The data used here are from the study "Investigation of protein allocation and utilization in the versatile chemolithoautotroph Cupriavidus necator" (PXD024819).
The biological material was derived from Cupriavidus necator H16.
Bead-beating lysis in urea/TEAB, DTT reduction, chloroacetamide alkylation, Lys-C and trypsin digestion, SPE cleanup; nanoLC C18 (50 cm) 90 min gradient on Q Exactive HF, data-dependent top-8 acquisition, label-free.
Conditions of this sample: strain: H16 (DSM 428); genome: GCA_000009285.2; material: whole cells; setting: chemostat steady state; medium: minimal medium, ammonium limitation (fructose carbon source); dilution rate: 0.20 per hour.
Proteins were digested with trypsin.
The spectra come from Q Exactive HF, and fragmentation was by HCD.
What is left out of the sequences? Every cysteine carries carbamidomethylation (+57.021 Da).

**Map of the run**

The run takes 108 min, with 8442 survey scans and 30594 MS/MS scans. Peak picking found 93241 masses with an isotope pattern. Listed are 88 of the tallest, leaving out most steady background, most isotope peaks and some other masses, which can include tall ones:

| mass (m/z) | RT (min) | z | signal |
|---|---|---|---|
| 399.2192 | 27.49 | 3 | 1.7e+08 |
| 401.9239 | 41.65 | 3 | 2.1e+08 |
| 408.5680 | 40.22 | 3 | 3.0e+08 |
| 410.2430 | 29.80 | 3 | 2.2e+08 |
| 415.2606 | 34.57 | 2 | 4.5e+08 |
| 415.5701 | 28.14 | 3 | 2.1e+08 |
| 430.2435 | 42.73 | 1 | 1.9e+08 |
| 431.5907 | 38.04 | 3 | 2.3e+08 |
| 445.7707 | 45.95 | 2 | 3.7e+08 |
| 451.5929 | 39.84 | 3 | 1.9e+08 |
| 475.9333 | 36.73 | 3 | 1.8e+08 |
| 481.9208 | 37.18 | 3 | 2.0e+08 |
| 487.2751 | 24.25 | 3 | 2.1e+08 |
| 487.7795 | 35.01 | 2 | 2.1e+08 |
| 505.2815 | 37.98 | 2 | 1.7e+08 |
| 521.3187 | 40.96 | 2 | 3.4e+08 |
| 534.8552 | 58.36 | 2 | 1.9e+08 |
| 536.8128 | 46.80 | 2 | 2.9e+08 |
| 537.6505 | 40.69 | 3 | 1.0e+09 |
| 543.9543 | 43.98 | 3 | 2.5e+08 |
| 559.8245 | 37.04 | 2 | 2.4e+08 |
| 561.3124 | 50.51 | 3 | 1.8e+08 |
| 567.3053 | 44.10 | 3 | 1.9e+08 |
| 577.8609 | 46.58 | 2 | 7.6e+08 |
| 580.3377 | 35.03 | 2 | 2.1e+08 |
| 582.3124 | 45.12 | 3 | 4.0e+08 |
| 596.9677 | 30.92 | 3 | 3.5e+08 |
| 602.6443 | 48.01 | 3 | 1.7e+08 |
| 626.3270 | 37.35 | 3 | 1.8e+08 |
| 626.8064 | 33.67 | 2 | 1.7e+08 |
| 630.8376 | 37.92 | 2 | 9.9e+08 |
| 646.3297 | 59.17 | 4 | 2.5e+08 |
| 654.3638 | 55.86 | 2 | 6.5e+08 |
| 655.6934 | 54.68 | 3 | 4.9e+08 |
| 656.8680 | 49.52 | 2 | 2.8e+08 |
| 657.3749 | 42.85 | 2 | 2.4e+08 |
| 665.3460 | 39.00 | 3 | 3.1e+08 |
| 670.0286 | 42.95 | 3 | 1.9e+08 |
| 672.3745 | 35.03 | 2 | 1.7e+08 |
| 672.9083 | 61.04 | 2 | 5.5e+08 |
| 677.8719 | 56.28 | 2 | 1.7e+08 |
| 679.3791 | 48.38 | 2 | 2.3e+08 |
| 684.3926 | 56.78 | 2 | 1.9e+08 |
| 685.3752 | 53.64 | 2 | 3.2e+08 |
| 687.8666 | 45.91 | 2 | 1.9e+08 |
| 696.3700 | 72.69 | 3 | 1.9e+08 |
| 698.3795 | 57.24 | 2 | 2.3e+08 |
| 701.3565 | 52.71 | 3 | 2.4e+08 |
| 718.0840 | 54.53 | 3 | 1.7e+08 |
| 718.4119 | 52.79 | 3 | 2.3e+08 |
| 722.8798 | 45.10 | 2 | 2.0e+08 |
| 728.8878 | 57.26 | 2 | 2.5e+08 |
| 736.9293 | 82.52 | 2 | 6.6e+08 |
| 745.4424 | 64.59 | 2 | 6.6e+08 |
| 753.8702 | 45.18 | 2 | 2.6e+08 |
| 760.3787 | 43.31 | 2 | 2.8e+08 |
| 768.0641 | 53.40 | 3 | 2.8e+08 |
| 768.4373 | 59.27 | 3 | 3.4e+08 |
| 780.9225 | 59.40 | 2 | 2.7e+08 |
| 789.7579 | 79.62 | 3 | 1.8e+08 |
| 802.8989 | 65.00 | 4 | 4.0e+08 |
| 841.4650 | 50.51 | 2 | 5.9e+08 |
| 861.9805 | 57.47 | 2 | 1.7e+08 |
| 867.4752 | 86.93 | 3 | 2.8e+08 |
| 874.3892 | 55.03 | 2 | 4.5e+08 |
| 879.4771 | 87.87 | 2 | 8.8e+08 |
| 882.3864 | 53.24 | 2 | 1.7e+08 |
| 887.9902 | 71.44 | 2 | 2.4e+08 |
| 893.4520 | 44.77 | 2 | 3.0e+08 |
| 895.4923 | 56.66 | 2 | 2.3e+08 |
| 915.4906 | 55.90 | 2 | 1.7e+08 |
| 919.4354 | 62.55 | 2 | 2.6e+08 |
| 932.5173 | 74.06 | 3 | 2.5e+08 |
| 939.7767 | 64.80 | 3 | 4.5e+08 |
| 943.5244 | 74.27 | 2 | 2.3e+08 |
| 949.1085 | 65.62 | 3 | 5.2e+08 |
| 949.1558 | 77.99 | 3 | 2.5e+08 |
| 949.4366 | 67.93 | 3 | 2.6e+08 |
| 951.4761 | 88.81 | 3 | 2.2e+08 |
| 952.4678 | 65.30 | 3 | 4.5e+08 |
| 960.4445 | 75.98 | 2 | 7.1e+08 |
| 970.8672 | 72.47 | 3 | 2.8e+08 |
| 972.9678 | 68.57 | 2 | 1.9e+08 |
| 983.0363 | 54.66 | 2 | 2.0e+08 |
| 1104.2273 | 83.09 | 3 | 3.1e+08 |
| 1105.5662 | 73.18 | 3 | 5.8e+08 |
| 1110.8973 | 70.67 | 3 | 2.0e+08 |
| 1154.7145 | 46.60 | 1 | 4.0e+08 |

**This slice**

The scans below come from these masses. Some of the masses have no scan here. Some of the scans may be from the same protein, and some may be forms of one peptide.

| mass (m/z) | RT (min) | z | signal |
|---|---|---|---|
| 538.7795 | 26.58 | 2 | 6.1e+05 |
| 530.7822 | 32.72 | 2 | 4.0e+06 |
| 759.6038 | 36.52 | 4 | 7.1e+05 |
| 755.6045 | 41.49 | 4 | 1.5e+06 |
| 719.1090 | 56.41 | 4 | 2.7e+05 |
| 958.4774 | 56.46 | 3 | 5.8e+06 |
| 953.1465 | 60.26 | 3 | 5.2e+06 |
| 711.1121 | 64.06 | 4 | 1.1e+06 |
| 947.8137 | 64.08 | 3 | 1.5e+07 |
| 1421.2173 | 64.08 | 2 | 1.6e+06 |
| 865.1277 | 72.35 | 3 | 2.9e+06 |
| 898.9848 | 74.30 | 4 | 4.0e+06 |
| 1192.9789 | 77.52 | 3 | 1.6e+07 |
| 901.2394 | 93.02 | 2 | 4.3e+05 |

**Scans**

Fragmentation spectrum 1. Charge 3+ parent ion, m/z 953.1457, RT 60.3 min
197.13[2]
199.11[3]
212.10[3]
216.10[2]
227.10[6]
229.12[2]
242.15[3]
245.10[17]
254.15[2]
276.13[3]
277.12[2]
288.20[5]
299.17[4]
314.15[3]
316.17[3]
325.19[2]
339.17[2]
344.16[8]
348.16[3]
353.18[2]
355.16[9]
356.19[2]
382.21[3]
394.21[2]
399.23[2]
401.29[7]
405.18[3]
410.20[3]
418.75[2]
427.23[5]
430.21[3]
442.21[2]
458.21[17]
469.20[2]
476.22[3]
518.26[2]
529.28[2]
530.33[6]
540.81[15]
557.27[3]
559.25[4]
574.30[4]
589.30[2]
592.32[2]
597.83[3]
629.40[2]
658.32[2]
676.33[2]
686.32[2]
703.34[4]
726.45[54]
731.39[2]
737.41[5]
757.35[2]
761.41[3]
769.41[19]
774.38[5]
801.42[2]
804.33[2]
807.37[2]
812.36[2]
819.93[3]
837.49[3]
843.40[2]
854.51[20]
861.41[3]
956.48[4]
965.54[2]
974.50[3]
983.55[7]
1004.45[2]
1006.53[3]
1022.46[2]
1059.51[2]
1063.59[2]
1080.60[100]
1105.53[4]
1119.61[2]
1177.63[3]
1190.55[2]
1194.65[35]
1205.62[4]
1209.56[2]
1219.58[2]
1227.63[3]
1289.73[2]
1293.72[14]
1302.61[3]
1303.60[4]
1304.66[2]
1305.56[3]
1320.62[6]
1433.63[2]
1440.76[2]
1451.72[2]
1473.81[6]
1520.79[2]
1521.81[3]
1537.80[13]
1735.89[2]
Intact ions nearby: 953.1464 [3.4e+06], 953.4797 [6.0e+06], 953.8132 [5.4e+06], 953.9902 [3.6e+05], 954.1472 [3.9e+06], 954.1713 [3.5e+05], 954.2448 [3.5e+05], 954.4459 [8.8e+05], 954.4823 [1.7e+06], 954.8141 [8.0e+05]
Proposed sequence: GQIGAFEASLMNTPM[+15.9949]VNPEQPVEILR
Confidence: 0.99
Protein: Uptake hydrogenase large subunit (hoxG, P31891)
Peaks accounted for: 288.20 y2+, 401.29 y3+, 530.33 y4+, 629.40 y5+, 726.45 y6+, 854.51 y7+, 983.55 y8+, 1080.60 y9+, 540.81 y9++, 1194.65 y10+, 597.83 y10++, 1293.72 y11+, 1440.76 y12+, 1537.80 y13+, 769.41 y13++, 819.93 y14++, 299.17 b3+, 356.19 b4+, 427.23 b5+, 574.30 b6+, 703.34 b7+, 774.38 b8+, 861.41 b9+, 974.50 b10+, 1105.53 b11+, 1219.58 b12+, 1320.62 b13+, 837.49 y7-NH3+, 418.75 y7-H2O++, 965.54 y8-H2O+, 1063.59 y9-NH3+, 1177.63 y10-NH3+, 1473.81 y13-CH4SO+, 1520.79 y13-NH3+, 737.41 y13-CH4SO++, 339.17 b4-NH3+, 410.20 b5-NH3+, 557.27 b6-NH3+, 686.32 b7-NH3+, 757.35 b8-NH3+, 843.40 b9-H2O+, 956.48 b10-H2O+, 1302.61 b13-H2O+, 1303.60 b13-NH3+, 399.23 a5+, 197.13 internal PV, 199.11 internal TP, 212.10 internal NP, 216.10 internal NT, 227.10 internal PE, 229.12 internal VE, 242.15 internal QI, 245.10 internal PM[+15.9949], 276.13 internal GAF, 277.12 internal FE, 325.19 internal QPV, 344.16 internal PM[+15.9949]V, 348.16 internal AFE, 355.16 internal PEQ, 405.18 internal GAFE, 458.21 internal PM[+15.9949]VN, 469.20 internal NPEQ

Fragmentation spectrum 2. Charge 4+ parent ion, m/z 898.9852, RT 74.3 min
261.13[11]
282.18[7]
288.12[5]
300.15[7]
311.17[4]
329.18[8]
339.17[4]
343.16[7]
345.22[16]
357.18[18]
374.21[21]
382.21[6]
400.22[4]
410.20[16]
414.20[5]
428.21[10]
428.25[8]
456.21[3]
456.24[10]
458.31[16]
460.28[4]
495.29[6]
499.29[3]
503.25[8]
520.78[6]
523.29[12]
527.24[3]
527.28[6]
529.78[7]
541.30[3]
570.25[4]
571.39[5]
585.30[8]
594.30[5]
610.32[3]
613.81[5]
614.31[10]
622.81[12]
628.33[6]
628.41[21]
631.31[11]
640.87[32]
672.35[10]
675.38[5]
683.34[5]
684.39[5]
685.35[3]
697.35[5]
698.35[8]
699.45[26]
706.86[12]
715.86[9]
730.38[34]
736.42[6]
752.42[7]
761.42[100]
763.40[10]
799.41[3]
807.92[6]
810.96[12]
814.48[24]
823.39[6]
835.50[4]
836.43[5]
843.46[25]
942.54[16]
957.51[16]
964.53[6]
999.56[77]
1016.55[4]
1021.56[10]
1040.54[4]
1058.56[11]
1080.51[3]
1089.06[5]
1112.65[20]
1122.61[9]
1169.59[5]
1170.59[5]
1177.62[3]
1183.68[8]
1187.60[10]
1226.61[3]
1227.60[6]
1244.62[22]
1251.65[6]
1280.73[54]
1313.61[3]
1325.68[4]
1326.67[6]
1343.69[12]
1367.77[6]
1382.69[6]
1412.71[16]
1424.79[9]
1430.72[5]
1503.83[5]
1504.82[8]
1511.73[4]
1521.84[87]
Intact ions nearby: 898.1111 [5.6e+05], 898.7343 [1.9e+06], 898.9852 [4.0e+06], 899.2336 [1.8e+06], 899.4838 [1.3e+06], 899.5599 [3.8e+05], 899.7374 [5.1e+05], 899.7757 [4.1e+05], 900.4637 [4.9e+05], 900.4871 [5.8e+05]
Proposed sequence: M[+15.9949]LIEQVLNTEGVSLAGALDVPGSPALGQDAGLLLGR isolated at M+2
Confidence: 0.99
Protein: 4-hydroxy-tetrahydrodipicolinate reductase (dapB, Q0K705)
Peaks accounted for: 345.22 y3+, 458.31 y4+, 571.39 y5+, 628.41 y6+, 699.45 y7+, 814.48 y8+, 942.54 y9+, 999.56 y10+, 1112.65 y11+, 1183.68 y12+, 1280.73 y13+, 640.87 y13++, 1367.77 y14+, 684.39 y14++, 1424.79 y15+, 1521.84 y16+, 761.42 y16++, 810.96 y17++, 261.13 b2+, 374.21 b3+, 503.25 b4+, 631.31 b5+, 730.38 b6+, 843.46 b7+, 957.51 b8+, 1058.56 b9+, 1187.60 b10+, 1244.62 b11+, 1343.69 b12+, 1430.72 b13+, 675.38 y14-H2O++, 1503.83 y16-H2O+, 1504.82 y16-NH3+, 752.42 y16-H2O++, 1040.54 b9-H2O+, 1169.59 b10-H2O+, 1226.61 b11-H2O+, 1227.60 b11-NH3+, 1325.68 b12-H2O+, 1326.67 b12-NH3+, 1412.71 b13-H2O+, 282.18 internal PAL, 288.12 internal TEG, 300.15 internal ALD, 311.17 internal LNT-H2O, 329.18 internal LNT, 339.17 internal PGSP, 357.18 internal EQV, 410.20 internal PGSPA, 414.20 internal LGQD, 428.25 internal VLNT, 523.29 internal PGSPAL, 1170.59 b10-H2O+ isotope

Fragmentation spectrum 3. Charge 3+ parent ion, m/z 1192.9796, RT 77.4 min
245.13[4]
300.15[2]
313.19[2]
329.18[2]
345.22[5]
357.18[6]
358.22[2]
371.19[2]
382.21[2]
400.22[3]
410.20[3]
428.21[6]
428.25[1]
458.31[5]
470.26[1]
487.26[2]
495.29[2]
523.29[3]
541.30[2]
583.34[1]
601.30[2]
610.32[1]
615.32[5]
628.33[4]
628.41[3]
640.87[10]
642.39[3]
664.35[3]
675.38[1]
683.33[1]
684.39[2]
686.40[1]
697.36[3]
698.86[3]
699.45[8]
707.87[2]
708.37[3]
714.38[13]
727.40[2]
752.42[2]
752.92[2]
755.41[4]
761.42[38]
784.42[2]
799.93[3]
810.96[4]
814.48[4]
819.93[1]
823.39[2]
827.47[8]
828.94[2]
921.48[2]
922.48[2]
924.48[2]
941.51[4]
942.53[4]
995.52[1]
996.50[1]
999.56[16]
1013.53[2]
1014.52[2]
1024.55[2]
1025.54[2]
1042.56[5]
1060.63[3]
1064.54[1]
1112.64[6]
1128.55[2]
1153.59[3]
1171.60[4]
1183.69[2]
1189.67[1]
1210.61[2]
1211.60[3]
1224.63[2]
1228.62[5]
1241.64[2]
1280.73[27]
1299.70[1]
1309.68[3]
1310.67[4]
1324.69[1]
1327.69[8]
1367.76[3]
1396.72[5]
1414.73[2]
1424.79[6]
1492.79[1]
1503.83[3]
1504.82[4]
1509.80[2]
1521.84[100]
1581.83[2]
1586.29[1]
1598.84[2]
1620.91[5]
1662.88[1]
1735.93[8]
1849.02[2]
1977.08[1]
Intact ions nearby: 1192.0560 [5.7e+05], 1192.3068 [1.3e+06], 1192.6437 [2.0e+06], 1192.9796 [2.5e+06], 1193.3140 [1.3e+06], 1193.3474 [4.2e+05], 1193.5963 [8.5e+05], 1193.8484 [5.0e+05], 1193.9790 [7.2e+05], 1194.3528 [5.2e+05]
Proposed sequence: MLIEQVLNTEGVSLAGALDVPGSPALGQDAGLLLGR isolated at M+2
Confidence: 0.99
Protein: 4-hydroxy-tetrahydrodipicolinate reductase (dapB, Q0K705)
Peaks accounted for: 345.22 y3+, 458.31 y4+, 628.41 y6+, 699.45 y7+, 814.48 y8+, 999.56 y10+, 1112.64 y11+, 1183.69 y12+, 1280.73 y13+, 640.87 y13++, 1367.76 y14+, 684.39 y14++, 1424.79 y15+, 1521.84 y16+, 761.42 y16++, 1620.91 y17+, 810.96 y17++, 1735.93 y18+, 1849.02 y19+, 1977.08 y21+, 1024.55 y22++, 245.13 b2+, 358.22 b3+, 487.26 b4+, 615.32 b5+, 714.38 b6+, 827.47 b7+, 941.51 b8+, 1042.56 b9+, 1171.60 b10+, 1228.62 b11+, 1327.69 b12+, 1414.73 b13+, 1598.84 b15+, 583.34 y12-H2O++, 675.38 y14-H2O++, 1503.83 y16-H2O+, 1504.82 y16-NH3+, 752.42 y16-H2O++, 697.36 b6-NH3+, 924.48 b8-NH3+, 1025.54 b9-NH3+, 1153.59 b10-H2O+, 1210.61 b11-H2O+, 1211.60 b11-NH3+, 1309.68 b12-H2O+, 1310.67 b12-NH3+, 1396.72 b13-H2O+, 1509.80 b14-H2O+, 1581.83 b15-NH3+, 1299.70 a12+, 300.15 internal ALD, 313.19 internal LAGA, 329.18 internal LNT, 357.18 internal EQV, 371.19 internal IEQ, 410.20 internal PGSPA, 428.25 internal VLNT, 470.26 internal IEQV, 523.29 internal PGSPAL, 752.92 y16-H2O++ isotope

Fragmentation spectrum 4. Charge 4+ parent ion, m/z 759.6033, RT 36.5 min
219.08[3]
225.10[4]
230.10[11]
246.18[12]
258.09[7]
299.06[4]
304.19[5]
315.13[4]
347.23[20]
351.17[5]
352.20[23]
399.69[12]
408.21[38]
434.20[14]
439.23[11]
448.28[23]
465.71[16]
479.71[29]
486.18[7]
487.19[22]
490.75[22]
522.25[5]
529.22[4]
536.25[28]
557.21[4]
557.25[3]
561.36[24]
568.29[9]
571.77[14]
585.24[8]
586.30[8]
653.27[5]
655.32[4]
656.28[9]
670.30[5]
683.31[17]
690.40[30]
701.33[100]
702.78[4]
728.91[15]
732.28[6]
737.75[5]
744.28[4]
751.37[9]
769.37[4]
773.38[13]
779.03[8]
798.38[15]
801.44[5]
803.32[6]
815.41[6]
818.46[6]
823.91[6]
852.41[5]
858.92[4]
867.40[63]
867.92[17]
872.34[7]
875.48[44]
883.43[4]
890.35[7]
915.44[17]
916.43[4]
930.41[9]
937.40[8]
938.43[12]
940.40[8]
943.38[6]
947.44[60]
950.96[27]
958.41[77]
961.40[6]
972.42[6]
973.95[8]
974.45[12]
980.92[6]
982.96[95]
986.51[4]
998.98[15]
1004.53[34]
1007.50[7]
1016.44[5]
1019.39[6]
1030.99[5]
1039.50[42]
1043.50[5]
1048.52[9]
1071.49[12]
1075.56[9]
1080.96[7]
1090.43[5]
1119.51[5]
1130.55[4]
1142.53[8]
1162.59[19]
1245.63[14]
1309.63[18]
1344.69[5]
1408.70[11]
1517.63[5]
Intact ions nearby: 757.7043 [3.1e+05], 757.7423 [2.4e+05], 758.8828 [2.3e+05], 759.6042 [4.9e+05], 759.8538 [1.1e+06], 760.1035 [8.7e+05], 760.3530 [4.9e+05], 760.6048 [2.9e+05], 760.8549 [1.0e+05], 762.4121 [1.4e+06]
Proposed sequence: TLHSFDPCLACSTHVM[+15.9949]SAEGQELTTVK
Confidence: 0.99
Protein: Uptake hydrogenase large subunit (hoxG, P31891)
Peaks accounted for: 246.18 y2+, 347.23 y3+, 448.28 y4+, 561.36 y5+, 690.40 y6+, 818.46 y7+, 875.48 y8+, 1004.53 y9+, 1075.56 y10+, 1162.59 y11+, 1309.63 y12+, 655.32 y12++, 1408.70 y13+, 773.38 y14++, 823.91 y15++, 947.44 y17++, 982.96 y18++, 1039.50 y19++, 1119.51 y20++, 779.03 y21+++, 352.20 b3+, 439.23 b4+, 586.30 b5+, 701.33 b6+, 351.17 b6++, 798.38 b7+, 399.69 b7++, 958.41 b8+, 479.71 b8++, 1071.49 b9+, 536.25 b9++, 1142.53 b10+, 571.77 b10++, 937.40 b16++, 980.92 b17++, 1016.44 b18++, 1080.96 b19++, 801.44 y7-NH3+, 986.51 y9-H2O+, 1245.63 y12-CH4SO+, 1344.69 y13-CH4SO+, 858.92 y16-NH3++, 915.44 y17-CH4SO++, 938.43 y17-H2O++, 950.96 y18-CH4SO++, 973.95 y18-H2O++, 974.45 y18-NH3++, 1007.50 y19-CH4SO++, 1030.99 y19-NH3++, 568.29 b5-H2O+, 683.31 b6-H2O+, 940.40 b8-H2O+, 930.41 a8+, 1043.50 a9+, 225.10 internal HS, 230.10 internal PC-CO, 258.09 internal PC, 315.13 internal EGQ, 486.18 internal CSTH, 487.19 internal HSFD

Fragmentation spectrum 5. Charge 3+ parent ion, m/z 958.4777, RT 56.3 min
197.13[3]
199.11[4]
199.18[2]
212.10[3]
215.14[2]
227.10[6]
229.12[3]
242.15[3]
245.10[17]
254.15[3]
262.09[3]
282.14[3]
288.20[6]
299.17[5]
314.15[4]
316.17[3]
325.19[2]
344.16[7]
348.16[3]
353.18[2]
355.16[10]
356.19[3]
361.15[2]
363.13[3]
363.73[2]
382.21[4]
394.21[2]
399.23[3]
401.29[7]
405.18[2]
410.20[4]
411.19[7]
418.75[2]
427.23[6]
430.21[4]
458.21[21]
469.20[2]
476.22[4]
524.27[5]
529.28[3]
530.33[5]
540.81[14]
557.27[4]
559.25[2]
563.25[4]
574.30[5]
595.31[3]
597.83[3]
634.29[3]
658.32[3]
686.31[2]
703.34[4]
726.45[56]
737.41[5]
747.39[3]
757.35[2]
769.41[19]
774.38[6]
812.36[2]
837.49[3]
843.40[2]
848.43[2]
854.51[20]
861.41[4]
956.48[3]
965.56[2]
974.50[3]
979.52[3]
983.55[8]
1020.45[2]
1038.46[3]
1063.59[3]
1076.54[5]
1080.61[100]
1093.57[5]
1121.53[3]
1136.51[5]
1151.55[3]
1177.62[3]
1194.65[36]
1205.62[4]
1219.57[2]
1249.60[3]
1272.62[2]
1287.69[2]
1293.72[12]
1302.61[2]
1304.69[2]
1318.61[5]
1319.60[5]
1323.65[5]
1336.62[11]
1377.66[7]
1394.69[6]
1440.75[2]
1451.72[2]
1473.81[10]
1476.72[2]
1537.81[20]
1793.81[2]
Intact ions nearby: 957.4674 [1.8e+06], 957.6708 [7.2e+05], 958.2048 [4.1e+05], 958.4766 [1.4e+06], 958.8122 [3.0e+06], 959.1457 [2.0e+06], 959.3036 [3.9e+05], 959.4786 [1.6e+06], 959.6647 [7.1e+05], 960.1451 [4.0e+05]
Against scan 1, the neutral mass is about 16.00 Da heavier. The peaks in common include scan 1's y9+, y9++, y10+, y10++, y11+, y12+, y13+ and y13++. Shifted by that mass: scan 1's b11+ to 1121.53, b13+ to 1336.62.
Proposed sequence: GQIGAFEASLM[+15.9949]NTPM[+15.9949]VNPEQPVEILR
Confidence: 0.99
Protein: Uptake hydrogenase large subunit (hoxG, P31891)
Peaks accounted for: 288.20 y2+, 401.29 y3+, 530.33 y4+, 726.45 y6+, 363.73 y6++, 854.51 y7+, 983.55 y8+, 1080.61 y9+, 540.81 y9++, 1194.65 y10+, 597.83 y10++, 1293.72 y11+, 1440.75 y12+, 1537.81 y13+, 769.41 y13++, 299.17 b3+, 356.19 b4+, 427.23 b5+, 574.30 b6+, 703.34 b7+, 774.38 b8+, 861.41 b9+, 974.50 b10+, 1121.53 b11+, 1336.62 b13+, 1793.81 b17+, 837.49 y7-NH3+, 418.75 y7-H2O++, 1063.59 y9-NH3+, 1177.62 y10-NH3+, 1473.81 y13-CH4SO+, 737.41 y13-CH4SO++, 282.14 b3-NH3+, 410.20 b5-NH3+, 557.27 b6-NH3+, 686.31 b7-NH3+, 757.35 b8-NH3+, 843.40 b9-H2O+, 956.48 b10-H2O+, 1272.62 b13-CH4SO+, 1318.61 b13-H2O+, 1319.60 b13-NH3+, 399.23 a5+, 197.13 internal PV, 199.11 internal TP, 212.10 internal NP, 227.10 internal PE, 229.12 internal VE, 242.15 internal QI, 245.10 internal PM[+15.9949], 262.09 internal M[+15.9949]N, 325.19 internal QPV, 344.16 internal PM[+15.9949]V, 348.16 internal AFE, 355.16 internal PEQ, 361.15 internal M[+15.9949]VN, 363.13 internal M[+15.9949]NT, 405.18 internal GAFE, 458.21 internal PM[+15.9949]VN, 469.20 internal NPEQ, 476.22 internal LM[+15.9949]NT

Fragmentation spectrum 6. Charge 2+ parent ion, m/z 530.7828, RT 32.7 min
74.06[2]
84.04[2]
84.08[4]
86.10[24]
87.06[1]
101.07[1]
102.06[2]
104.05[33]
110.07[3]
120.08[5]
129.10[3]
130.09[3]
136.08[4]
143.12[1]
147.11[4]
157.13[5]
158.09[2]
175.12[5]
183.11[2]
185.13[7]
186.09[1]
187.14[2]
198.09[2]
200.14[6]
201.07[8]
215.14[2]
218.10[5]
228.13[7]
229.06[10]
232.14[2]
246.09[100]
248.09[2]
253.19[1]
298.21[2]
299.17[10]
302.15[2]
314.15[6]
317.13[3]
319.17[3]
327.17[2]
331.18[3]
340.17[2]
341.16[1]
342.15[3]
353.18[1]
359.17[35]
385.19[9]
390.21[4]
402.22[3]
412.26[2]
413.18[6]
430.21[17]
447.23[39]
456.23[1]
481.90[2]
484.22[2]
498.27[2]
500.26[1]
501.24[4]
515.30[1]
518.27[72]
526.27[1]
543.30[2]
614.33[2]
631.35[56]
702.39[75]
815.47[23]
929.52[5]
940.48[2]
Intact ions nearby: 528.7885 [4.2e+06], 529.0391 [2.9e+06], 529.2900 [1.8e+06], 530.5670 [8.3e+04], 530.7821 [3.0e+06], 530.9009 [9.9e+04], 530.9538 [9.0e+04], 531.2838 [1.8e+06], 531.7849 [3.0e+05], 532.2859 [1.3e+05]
Proposed sequence: MNIAIAGASGR
Confidence: 0.99
Protein: 4-hydroxy-tetrahydrodipicolinate reductase (dapB, Q0K705)
Peaks accounted for: 175.12 y1+, 232.14 y2+, 319.17 y3+, 390.21 y4+, 447.23 y5+, 518.27 y6+, 631.35 y7+, 702.39 y8+, 815.47 y9+, 929.52 y10+, 246.09 b2+, 359.17 b3+, 430.21 b4+, 543.30 b5+, 158.09 y1-NH3+, 302.15 y3-NH3+, 500.26 y6-H2O+, 501.24 y6-NH3+, 229.06 b2-NH3+, 341.16 b3-H2O+, 342.15 b3-NH3+, 413.18 b4-NH3+, 526.27 b5-NH3+, 218.10 a2+, 331.18 a3+, 402.22 a4+, 515.30 a5+, 157.13 internal IA-CO, 185.13 internal IA, 200.14 internal NI-CO, 228.13 internal NI, 298.21 internal IAI, 299.17 internal NIA, 412.26 internal NIAI, 86.10 imm(L/I), 87.06 imm(N), 104.05 imm(M)

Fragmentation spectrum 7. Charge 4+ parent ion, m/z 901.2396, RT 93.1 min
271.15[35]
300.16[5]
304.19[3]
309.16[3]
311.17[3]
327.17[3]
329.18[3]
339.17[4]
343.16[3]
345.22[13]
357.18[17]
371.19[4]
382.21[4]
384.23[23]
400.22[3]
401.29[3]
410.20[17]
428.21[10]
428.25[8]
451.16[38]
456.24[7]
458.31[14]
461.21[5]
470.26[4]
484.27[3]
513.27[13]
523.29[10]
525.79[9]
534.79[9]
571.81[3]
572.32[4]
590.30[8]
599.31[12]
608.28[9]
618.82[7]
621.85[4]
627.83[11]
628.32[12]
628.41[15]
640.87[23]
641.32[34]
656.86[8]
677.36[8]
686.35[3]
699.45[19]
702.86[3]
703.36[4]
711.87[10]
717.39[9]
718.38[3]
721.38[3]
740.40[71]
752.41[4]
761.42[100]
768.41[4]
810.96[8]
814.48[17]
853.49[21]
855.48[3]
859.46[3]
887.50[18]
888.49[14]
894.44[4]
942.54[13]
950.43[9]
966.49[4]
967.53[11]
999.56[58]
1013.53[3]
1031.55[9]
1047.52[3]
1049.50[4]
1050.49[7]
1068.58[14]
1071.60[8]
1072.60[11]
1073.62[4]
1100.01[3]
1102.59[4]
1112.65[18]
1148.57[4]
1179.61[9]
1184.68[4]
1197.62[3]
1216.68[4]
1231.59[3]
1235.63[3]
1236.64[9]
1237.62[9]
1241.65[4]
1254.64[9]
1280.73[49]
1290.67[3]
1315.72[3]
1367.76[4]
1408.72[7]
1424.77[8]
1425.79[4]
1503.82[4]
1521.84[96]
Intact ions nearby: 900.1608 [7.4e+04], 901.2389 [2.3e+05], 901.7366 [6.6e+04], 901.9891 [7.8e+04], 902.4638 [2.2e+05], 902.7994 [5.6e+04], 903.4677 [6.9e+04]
Proposed sequence: M[+15.9949]LIEHVLNTEGVSLAGALDVPGSPALGQDAGLLLGR isolated at M+2
Confidence: 0.85
Protein: a variant or close relative of 4-hydroxy-tetrahydrodipicolinate reductase (dapB, Q0K705)
Peaks accounted for: 345.22 y3+, 458.31 y4+, 628.41 y6+, 699.45 y7+, 814.48 y8+, 942.54 y9+, 999.56 y10+, 1112.65 y11+, 1280.73 y13+, 640.87 y13++, 1367.76 y14+, 1521.84 y16+, 761.42 y16++, 810.96 y17++, 1503.82 y16-H2O+, 752.41 y16-H2O++, 859.46 y18-H2O++, 721.38 b6-H2O+, 300.16 internal ALD, 311.17 internal LNT-H2O, 329.18 internal LNT, 339.17 internal PGSP, 357.18 internal GALD, 410.20 internal PGSPA, 428.25 internal VLNT, 523.29 internal PGSPAL

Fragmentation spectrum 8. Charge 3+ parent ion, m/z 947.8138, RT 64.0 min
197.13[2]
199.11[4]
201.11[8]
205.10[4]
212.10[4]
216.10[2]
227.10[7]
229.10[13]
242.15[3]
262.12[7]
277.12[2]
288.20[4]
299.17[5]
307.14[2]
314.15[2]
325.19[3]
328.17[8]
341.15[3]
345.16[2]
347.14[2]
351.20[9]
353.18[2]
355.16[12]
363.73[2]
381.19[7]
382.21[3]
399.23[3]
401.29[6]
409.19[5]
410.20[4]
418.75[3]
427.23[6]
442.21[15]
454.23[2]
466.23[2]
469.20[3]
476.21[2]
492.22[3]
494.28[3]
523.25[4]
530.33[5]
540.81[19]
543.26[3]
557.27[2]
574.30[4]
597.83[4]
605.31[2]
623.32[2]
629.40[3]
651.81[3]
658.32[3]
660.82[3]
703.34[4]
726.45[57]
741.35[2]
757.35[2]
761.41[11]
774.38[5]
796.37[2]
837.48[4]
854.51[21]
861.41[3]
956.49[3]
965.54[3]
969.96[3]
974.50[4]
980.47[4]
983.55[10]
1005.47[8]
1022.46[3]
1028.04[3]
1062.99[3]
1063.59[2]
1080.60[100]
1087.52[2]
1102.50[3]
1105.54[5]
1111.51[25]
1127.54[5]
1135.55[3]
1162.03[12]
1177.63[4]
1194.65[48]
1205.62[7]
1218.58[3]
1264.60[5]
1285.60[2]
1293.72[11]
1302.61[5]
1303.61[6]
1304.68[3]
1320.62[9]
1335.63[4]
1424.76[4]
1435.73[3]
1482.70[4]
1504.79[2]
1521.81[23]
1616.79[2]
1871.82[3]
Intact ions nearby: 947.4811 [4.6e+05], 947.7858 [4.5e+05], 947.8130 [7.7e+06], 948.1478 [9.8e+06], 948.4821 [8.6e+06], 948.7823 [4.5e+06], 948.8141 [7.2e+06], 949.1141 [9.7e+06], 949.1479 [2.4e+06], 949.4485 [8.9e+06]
Relative to scan 1, the neutral mass is about 16.00 Da lighter. Shared peaks include scan 1's y6+, y7+, y8+, y9+, y9++, y10+, y10++ and y11+. Shifted by that mass, divided by the ion's charge: scan 1's y12+ to 1424.76, y13+ to 1521.81, y13++ to 761.41.
Proposed sequence: GQIGAFEASLMNTPMVNPEQPVEILR
Confidence: 0.99
Protein: Uptake hydrogenase large subunit (hoxG, P31891)
Peaks accounted for: 288.20 y2+, 401.29 y3+, 530.33 y4+, 629.40 y5+, 726.45 y6+, 363.73 y6++, 854.51 y7+, 983.55 y8+, 1080.60 y9+, 540.81 y9++, 1194.65 y10+, 597.83 y10++, 1293.72 y11+, 1424.76 y12+, 1521.81 y13+, 761.41 y13++, 299.17 b3+, 427.23 b5+, 574.30 b6+, 703.34 b7+, 774.38 b8+, 861.41 b9+, 974.50 b10+, 1105.54 b11+, 1320.62 b13+, 837.48 y7-NH3+, 418.75 y7-H2O++, 965.54 y8-H2O+, 1063.59 y9-NH3+, 1177.63 y10-NH3+, 1504.79 y13-NH3+, 410.20 b5-NH3+, 557.27 b6-NH3+, 757.35 b8-NH3+, 956.49 b10-H2O+, 1087.52 b11-H2O+, 1302.61 b13-H2O+, 399.23 a5+, 197.13 internal PV, 199.11 internal TP, 201.11 internal PM-CO, 212.10 internal NP, 216.10 internal NT, 227.10 internal PE, 229.10 internal PM, 242.15 internal QI, 277.12 internal FE, 325.19 internal QPV, 328.17 internal PMV, 341.15 internal NPE, 345.16 internal MVN, 347.14 internal MNT, 355.16 internal PEQ, 442.21 internal PMVN, 454.23 internal EQPV, 469.20 internal NPEQ, 1303.61 b13-H2O+ isotope
Apparently also in the isolation window: GFGFITPDEGGNDLFAHFSAIEGNGFK [z=3] - 205.10 b2+, 262.12 b3+, 351.20 y3+, 409.19 b4+, 623.32 b6+

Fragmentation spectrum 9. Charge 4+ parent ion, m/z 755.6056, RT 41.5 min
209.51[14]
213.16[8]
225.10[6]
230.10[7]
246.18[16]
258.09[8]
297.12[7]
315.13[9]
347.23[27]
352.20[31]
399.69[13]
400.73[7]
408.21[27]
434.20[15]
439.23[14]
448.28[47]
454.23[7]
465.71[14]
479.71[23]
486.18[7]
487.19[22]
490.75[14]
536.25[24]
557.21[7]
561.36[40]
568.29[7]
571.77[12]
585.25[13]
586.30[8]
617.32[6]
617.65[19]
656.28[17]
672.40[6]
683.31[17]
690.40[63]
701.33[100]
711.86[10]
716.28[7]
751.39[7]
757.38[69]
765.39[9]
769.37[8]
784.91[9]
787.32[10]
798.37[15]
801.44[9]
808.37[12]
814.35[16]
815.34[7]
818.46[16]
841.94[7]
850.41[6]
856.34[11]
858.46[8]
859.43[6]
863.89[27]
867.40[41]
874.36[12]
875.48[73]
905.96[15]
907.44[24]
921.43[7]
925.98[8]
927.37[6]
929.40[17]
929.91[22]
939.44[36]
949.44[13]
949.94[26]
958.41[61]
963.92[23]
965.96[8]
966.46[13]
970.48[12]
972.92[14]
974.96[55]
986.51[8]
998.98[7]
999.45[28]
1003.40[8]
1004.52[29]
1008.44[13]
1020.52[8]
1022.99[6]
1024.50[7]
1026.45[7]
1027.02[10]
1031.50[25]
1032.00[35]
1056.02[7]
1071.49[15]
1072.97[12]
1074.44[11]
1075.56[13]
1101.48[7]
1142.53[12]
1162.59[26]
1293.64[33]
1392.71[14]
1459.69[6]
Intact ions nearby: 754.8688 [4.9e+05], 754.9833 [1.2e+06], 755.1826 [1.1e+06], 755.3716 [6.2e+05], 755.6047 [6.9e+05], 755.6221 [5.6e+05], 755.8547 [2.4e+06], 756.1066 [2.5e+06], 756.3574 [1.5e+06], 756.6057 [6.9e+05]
Against scan 4, the neutral mass is about 15.99 Da lighter. Shared peaks include that scan's y4+, y5+, y6+, y7+, y8+, y9+, y10+ and y11+. Moved by the same mass, divided by the ion's charge: scan 4's b16++ to 929.40, b17++ to 972.92, b18++ to 1008.44, b19++ to 1072.97, y12+ to 1293.64.
Proposed sequence: TLHSFDPCLACSTHVMSAEGQELTTVK
Confidence: 0.99
Protein: Uptake hydrogenase large subunit (hoxG, P31891)
Peaks accounted for: 246.18 y2+, 347.23 y3+, 448.28 y4+, 561.36 y5+, 690.40 y6+, 818.46 y7+, 875.48 y8+, 1004.52 y9+, 1075.56 y10+, 1162.59 y11+, 1293.64 y12+, 1392.71 y13+, 765.39 y14++, 859.43 y16++, 939.44 y17++, 974.96 y18++, 1031.50 y19++, 1459.69 y26++, 352.20 b3+, 439.23 b4+, 586.30 b5+, 701.33 b6+, 798.37 b7+, 399.69 b7++, 958.41 b8+, 479.71 b8++, 1071.49 b9+, 536.25 b9++, 1142.53 b10+, 571.77 b10++, 814.35 b14++, 863.89 b15++, 929.40 b16++, 972.92 b17++, 1008.44 b18++, 1072.97 b19++, 1101.48 b20++, 672.40 y6-H2O+, 801.44 y7-NH3+, 400.73 y7-H2O++, 858.46 y8-NH3+, 986.51 y9-H2O+, 965.96 y18-H2O++, 1022.99 y19-NH3++, 568.29 b5-H2O+, 683.31 b6-H2O+, 963.92 b17-H2O++, 225.10 internal HS, 230.10 internal PC-CO, 258.09 internal PC, 297.12 internal EGQ-H2O, 315.13 internal EGQ, 486.18 internal CSTH, 487.19 internal HSFD, 929.91 b16++ isotope, 966.46 y18-H2O++ isotope, 1032.00 y19++ isotope

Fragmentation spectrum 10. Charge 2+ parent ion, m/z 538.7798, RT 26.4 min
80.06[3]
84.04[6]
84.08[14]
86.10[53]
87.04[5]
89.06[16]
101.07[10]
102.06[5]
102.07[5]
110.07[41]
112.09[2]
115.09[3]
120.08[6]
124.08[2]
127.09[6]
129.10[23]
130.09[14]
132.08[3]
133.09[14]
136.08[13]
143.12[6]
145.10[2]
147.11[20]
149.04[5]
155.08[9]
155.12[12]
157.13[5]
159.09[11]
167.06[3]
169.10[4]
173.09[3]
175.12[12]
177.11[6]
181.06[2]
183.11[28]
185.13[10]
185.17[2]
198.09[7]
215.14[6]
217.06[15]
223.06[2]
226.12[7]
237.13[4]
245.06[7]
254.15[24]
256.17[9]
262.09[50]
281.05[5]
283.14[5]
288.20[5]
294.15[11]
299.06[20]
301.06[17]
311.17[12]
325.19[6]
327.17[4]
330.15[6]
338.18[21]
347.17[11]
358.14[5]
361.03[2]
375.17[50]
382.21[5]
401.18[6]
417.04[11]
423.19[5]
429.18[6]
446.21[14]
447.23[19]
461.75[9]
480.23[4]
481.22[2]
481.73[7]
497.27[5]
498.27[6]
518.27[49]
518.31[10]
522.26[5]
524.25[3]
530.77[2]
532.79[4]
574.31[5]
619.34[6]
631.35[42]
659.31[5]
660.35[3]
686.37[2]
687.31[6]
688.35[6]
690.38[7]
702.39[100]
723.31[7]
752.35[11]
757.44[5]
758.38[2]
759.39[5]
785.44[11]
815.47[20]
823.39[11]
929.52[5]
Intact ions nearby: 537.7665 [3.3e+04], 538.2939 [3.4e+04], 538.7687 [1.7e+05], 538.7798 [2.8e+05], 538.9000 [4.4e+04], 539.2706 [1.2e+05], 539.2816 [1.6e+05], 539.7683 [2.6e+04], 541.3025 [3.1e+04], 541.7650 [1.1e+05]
Against scan 6, the neutral mass is about 15.99 Da heavier. The peaks in common include scan 6's y1+, y5+, y6+, y7+, y8+, y9+ and y10+. Shifted by that mass: that scan's b2+ to 262.09, b3+ to 375.17, b4+ to 446.21.
Proposed sequence: M[+15.9949]NIAIAGASGR
Confidence: 0.99
Protein: 4-hydroxy-tetrahydrodipicolinate reductase (dapB, Q0K705)
Peaks accounted for: 175.12 y1+, 447.23 y5+, 518.27 y6+, 631.35 y7+, 702.39 y8+, 815.47 y9+, 929.52 y10+, 262.09 b2+, 375.17 b3+, 446.21 b4+, 758.38 b8+, 198.09 b2-CH4SO+, 245.06 b2-NH3+, 311.17 b3-CH4SO+, 358.14 b3-NH3+, 382.21 b4-CH4SO+, 429.18 b4-NH3+, 347.17 a3+, 256.17 internal AIA, 86.10 imm(L/I), 112.09 imm(R-NH3)

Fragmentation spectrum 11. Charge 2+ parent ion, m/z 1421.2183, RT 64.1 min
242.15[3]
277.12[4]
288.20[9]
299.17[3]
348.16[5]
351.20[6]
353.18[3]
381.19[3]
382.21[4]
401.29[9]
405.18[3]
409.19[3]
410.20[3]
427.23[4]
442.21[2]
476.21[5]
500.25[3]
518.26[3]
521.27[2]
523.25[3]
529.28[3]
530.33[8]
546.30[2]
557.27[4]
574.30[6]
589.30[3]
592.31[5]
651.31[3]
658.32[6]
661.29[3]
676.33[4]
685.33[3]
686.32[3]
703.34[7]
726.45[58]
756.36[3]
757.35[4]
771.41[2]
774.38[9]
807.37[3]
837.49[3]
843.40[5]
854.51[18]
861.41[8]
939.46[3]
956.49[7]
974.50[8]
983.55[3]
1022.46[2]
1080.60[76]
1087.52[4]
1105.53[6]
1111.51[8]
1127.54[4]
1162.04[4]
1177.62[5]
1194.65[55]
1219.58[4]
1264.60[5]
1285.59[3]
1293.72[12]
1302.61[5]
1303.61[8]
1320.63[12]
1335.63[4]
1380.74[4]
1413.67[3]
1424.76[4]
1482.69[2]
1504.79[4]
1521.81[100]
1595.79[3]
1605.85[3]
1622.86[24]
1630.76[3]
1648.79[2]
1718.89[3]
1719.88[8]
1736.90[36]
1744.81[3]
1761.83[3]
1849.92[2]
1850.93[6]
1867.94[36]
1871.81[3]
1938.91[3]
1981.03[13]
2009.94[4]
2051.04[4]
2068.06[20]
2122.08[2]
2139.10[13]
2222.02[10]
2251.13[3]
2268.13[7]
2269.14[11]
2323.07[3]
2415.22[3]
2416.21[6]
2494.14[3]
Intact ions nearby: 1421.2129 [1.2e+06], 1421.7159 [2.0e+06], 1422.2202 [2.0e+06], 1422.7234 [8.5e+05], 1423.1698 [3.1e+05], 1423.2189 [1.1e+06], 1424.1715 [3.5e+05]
Same neutral mass as scan 8, at another charge and at about the same time. Recurring here: scan 8's y6+, y7+, y8+, y9+, y10+, y11+, y12+ and y13+.
Proposed sequence: GQIGAFEASLMNTPMVNPEQPVEILR
Confidence: 0.99
Protein: Uptake hydrogenase large subunit (hoxG, P31891)
Peaks accounted for: 288.20 y2+, 401.29 y3+, 530.33 y4+, 726.45 y6+, 854.51 y7+, 983.55 y8+, 1080.60 y9+, 1194.65 y10+, 1293.72 y11+, 1424.76 y12+, 1521.81 y13+, 1622.86 y14+, 1736.90 y15+, 1867.94 y16+, 1981.03 y17+, 2068.06 y18+, 2139.10 y19+, 2268.13 y20+, 2415.22 y21+, 299.17 b3+, 427.23 b5+, 574.30 b6+, 703.34 b7+, 774.38 b8+, 861.41 b9+, 974.50 b10+, 1105.53 b11+, 1219.58 b12+, 1320.63 b13+, 1761.83 b17+, 837.49 y7-NH3+, 1177.62 y10-NH3+, 1504.79 y13-NH3+, 1718.89 y15-H2O+, 1719.88 y15-NH3+, 1849.92 y16-H2O+, 1850.93 y16-NH3+, 2051.04 y18-NH3+, 2122.08 y19-NH3+, 2251.13 y20-NH3+, 410.20 b5-NH3+, 557.27 b6-NH3+, 685.33 b7-H2O+, 686.32 b7-NH3+, 756.36 b8-H2O+, 757.35 b8-NH3+, 843.40 b9-H2O+, 956.49 b10-H2O+, 1087.52 b11-H2O+, 1302.61 b13-H2O+, 1303.61 b13-NH3+, 1630.76 b16-NH3+, 1744.81 b17-NH3+, 546.30 a6+, 242.15 internal QI, 277.12 internal FE, 348.16 internal AFE, 405.18 internal GAFE, 442.21 internal PMVN, 2269.14 y20+ isotope, 2416.21 y21+ isotope

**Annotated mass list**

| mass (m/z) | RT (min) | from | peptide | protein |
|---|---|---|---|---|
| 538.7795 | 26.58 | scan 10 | M[+15.9949]NIAIAGASGR | dapB |
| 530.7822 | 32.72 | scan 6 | MNIAIAGASGR | dapB |
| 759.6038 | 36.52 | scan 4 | TLHSFDPCLACSTHVM[+15.9949]SAEGQELTTVK | hoxG |
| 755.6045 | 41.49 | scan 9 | TLHSFDPCLACSTHVMSAEGQELTTVK | hoxG |
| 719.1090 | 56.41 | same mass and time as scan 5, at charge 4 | GQIGAFEASLM[+15.9949]NTPM[+15.9949]VNPEQPVEILR | hoxG |
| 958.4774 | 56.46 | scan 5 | GQIGAFEASLM[+15.9949]NTPM[+15.9949]VNPEQPVEILR | hoxG |
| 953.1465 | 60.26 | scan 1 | GQIGAFEASLMNTPM[+15.9949]VNPEQPVEILR | hoxG |
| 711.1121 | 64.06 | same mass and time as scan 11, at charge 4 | GQIGAFEASLMNTPMVNPEQPVEILR | hoxG |
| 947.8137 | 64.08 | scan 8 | GQIGAFEASLMNTPMVNPEQPVEILR | hoxG |
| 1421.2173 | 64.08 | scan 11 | GQIGAFEASLMNTPMVNPEQPVEILR | hoxG |
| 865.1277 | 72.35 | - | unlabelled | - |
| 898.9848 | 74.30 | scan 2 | M[+15.9949]LIEQVLNTEGVSLAGALDVPGSPALGQDAGLLLGR isolated at M+2 | dapB |
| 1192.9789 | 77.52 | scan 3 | MLIEQVLNTEGVSLAGALDVPGSPALGQDAGLLLGR isolated at M+2 | dapB |
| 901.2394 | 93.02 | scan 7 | M[+15.9949]LIEHVLNTEGVSLAGALDVPGSPALGQDAGLLLGR isolated at M+2 | a variant or close relative of dapB |

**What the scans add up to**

- Scans 1, 4, 5, 8, 9 and 11: 2 peptides of Uptake hydrogenase large subunit (hoxG, P31891). These scans cover residues 564-616 of its 618 residues.
- Scans 2, 3, 6, 7 and 10: 3 peptides of 4-hydroxy-tetrahydrodipicolinate reductase (dapB, Q0K705) or of its close relatives.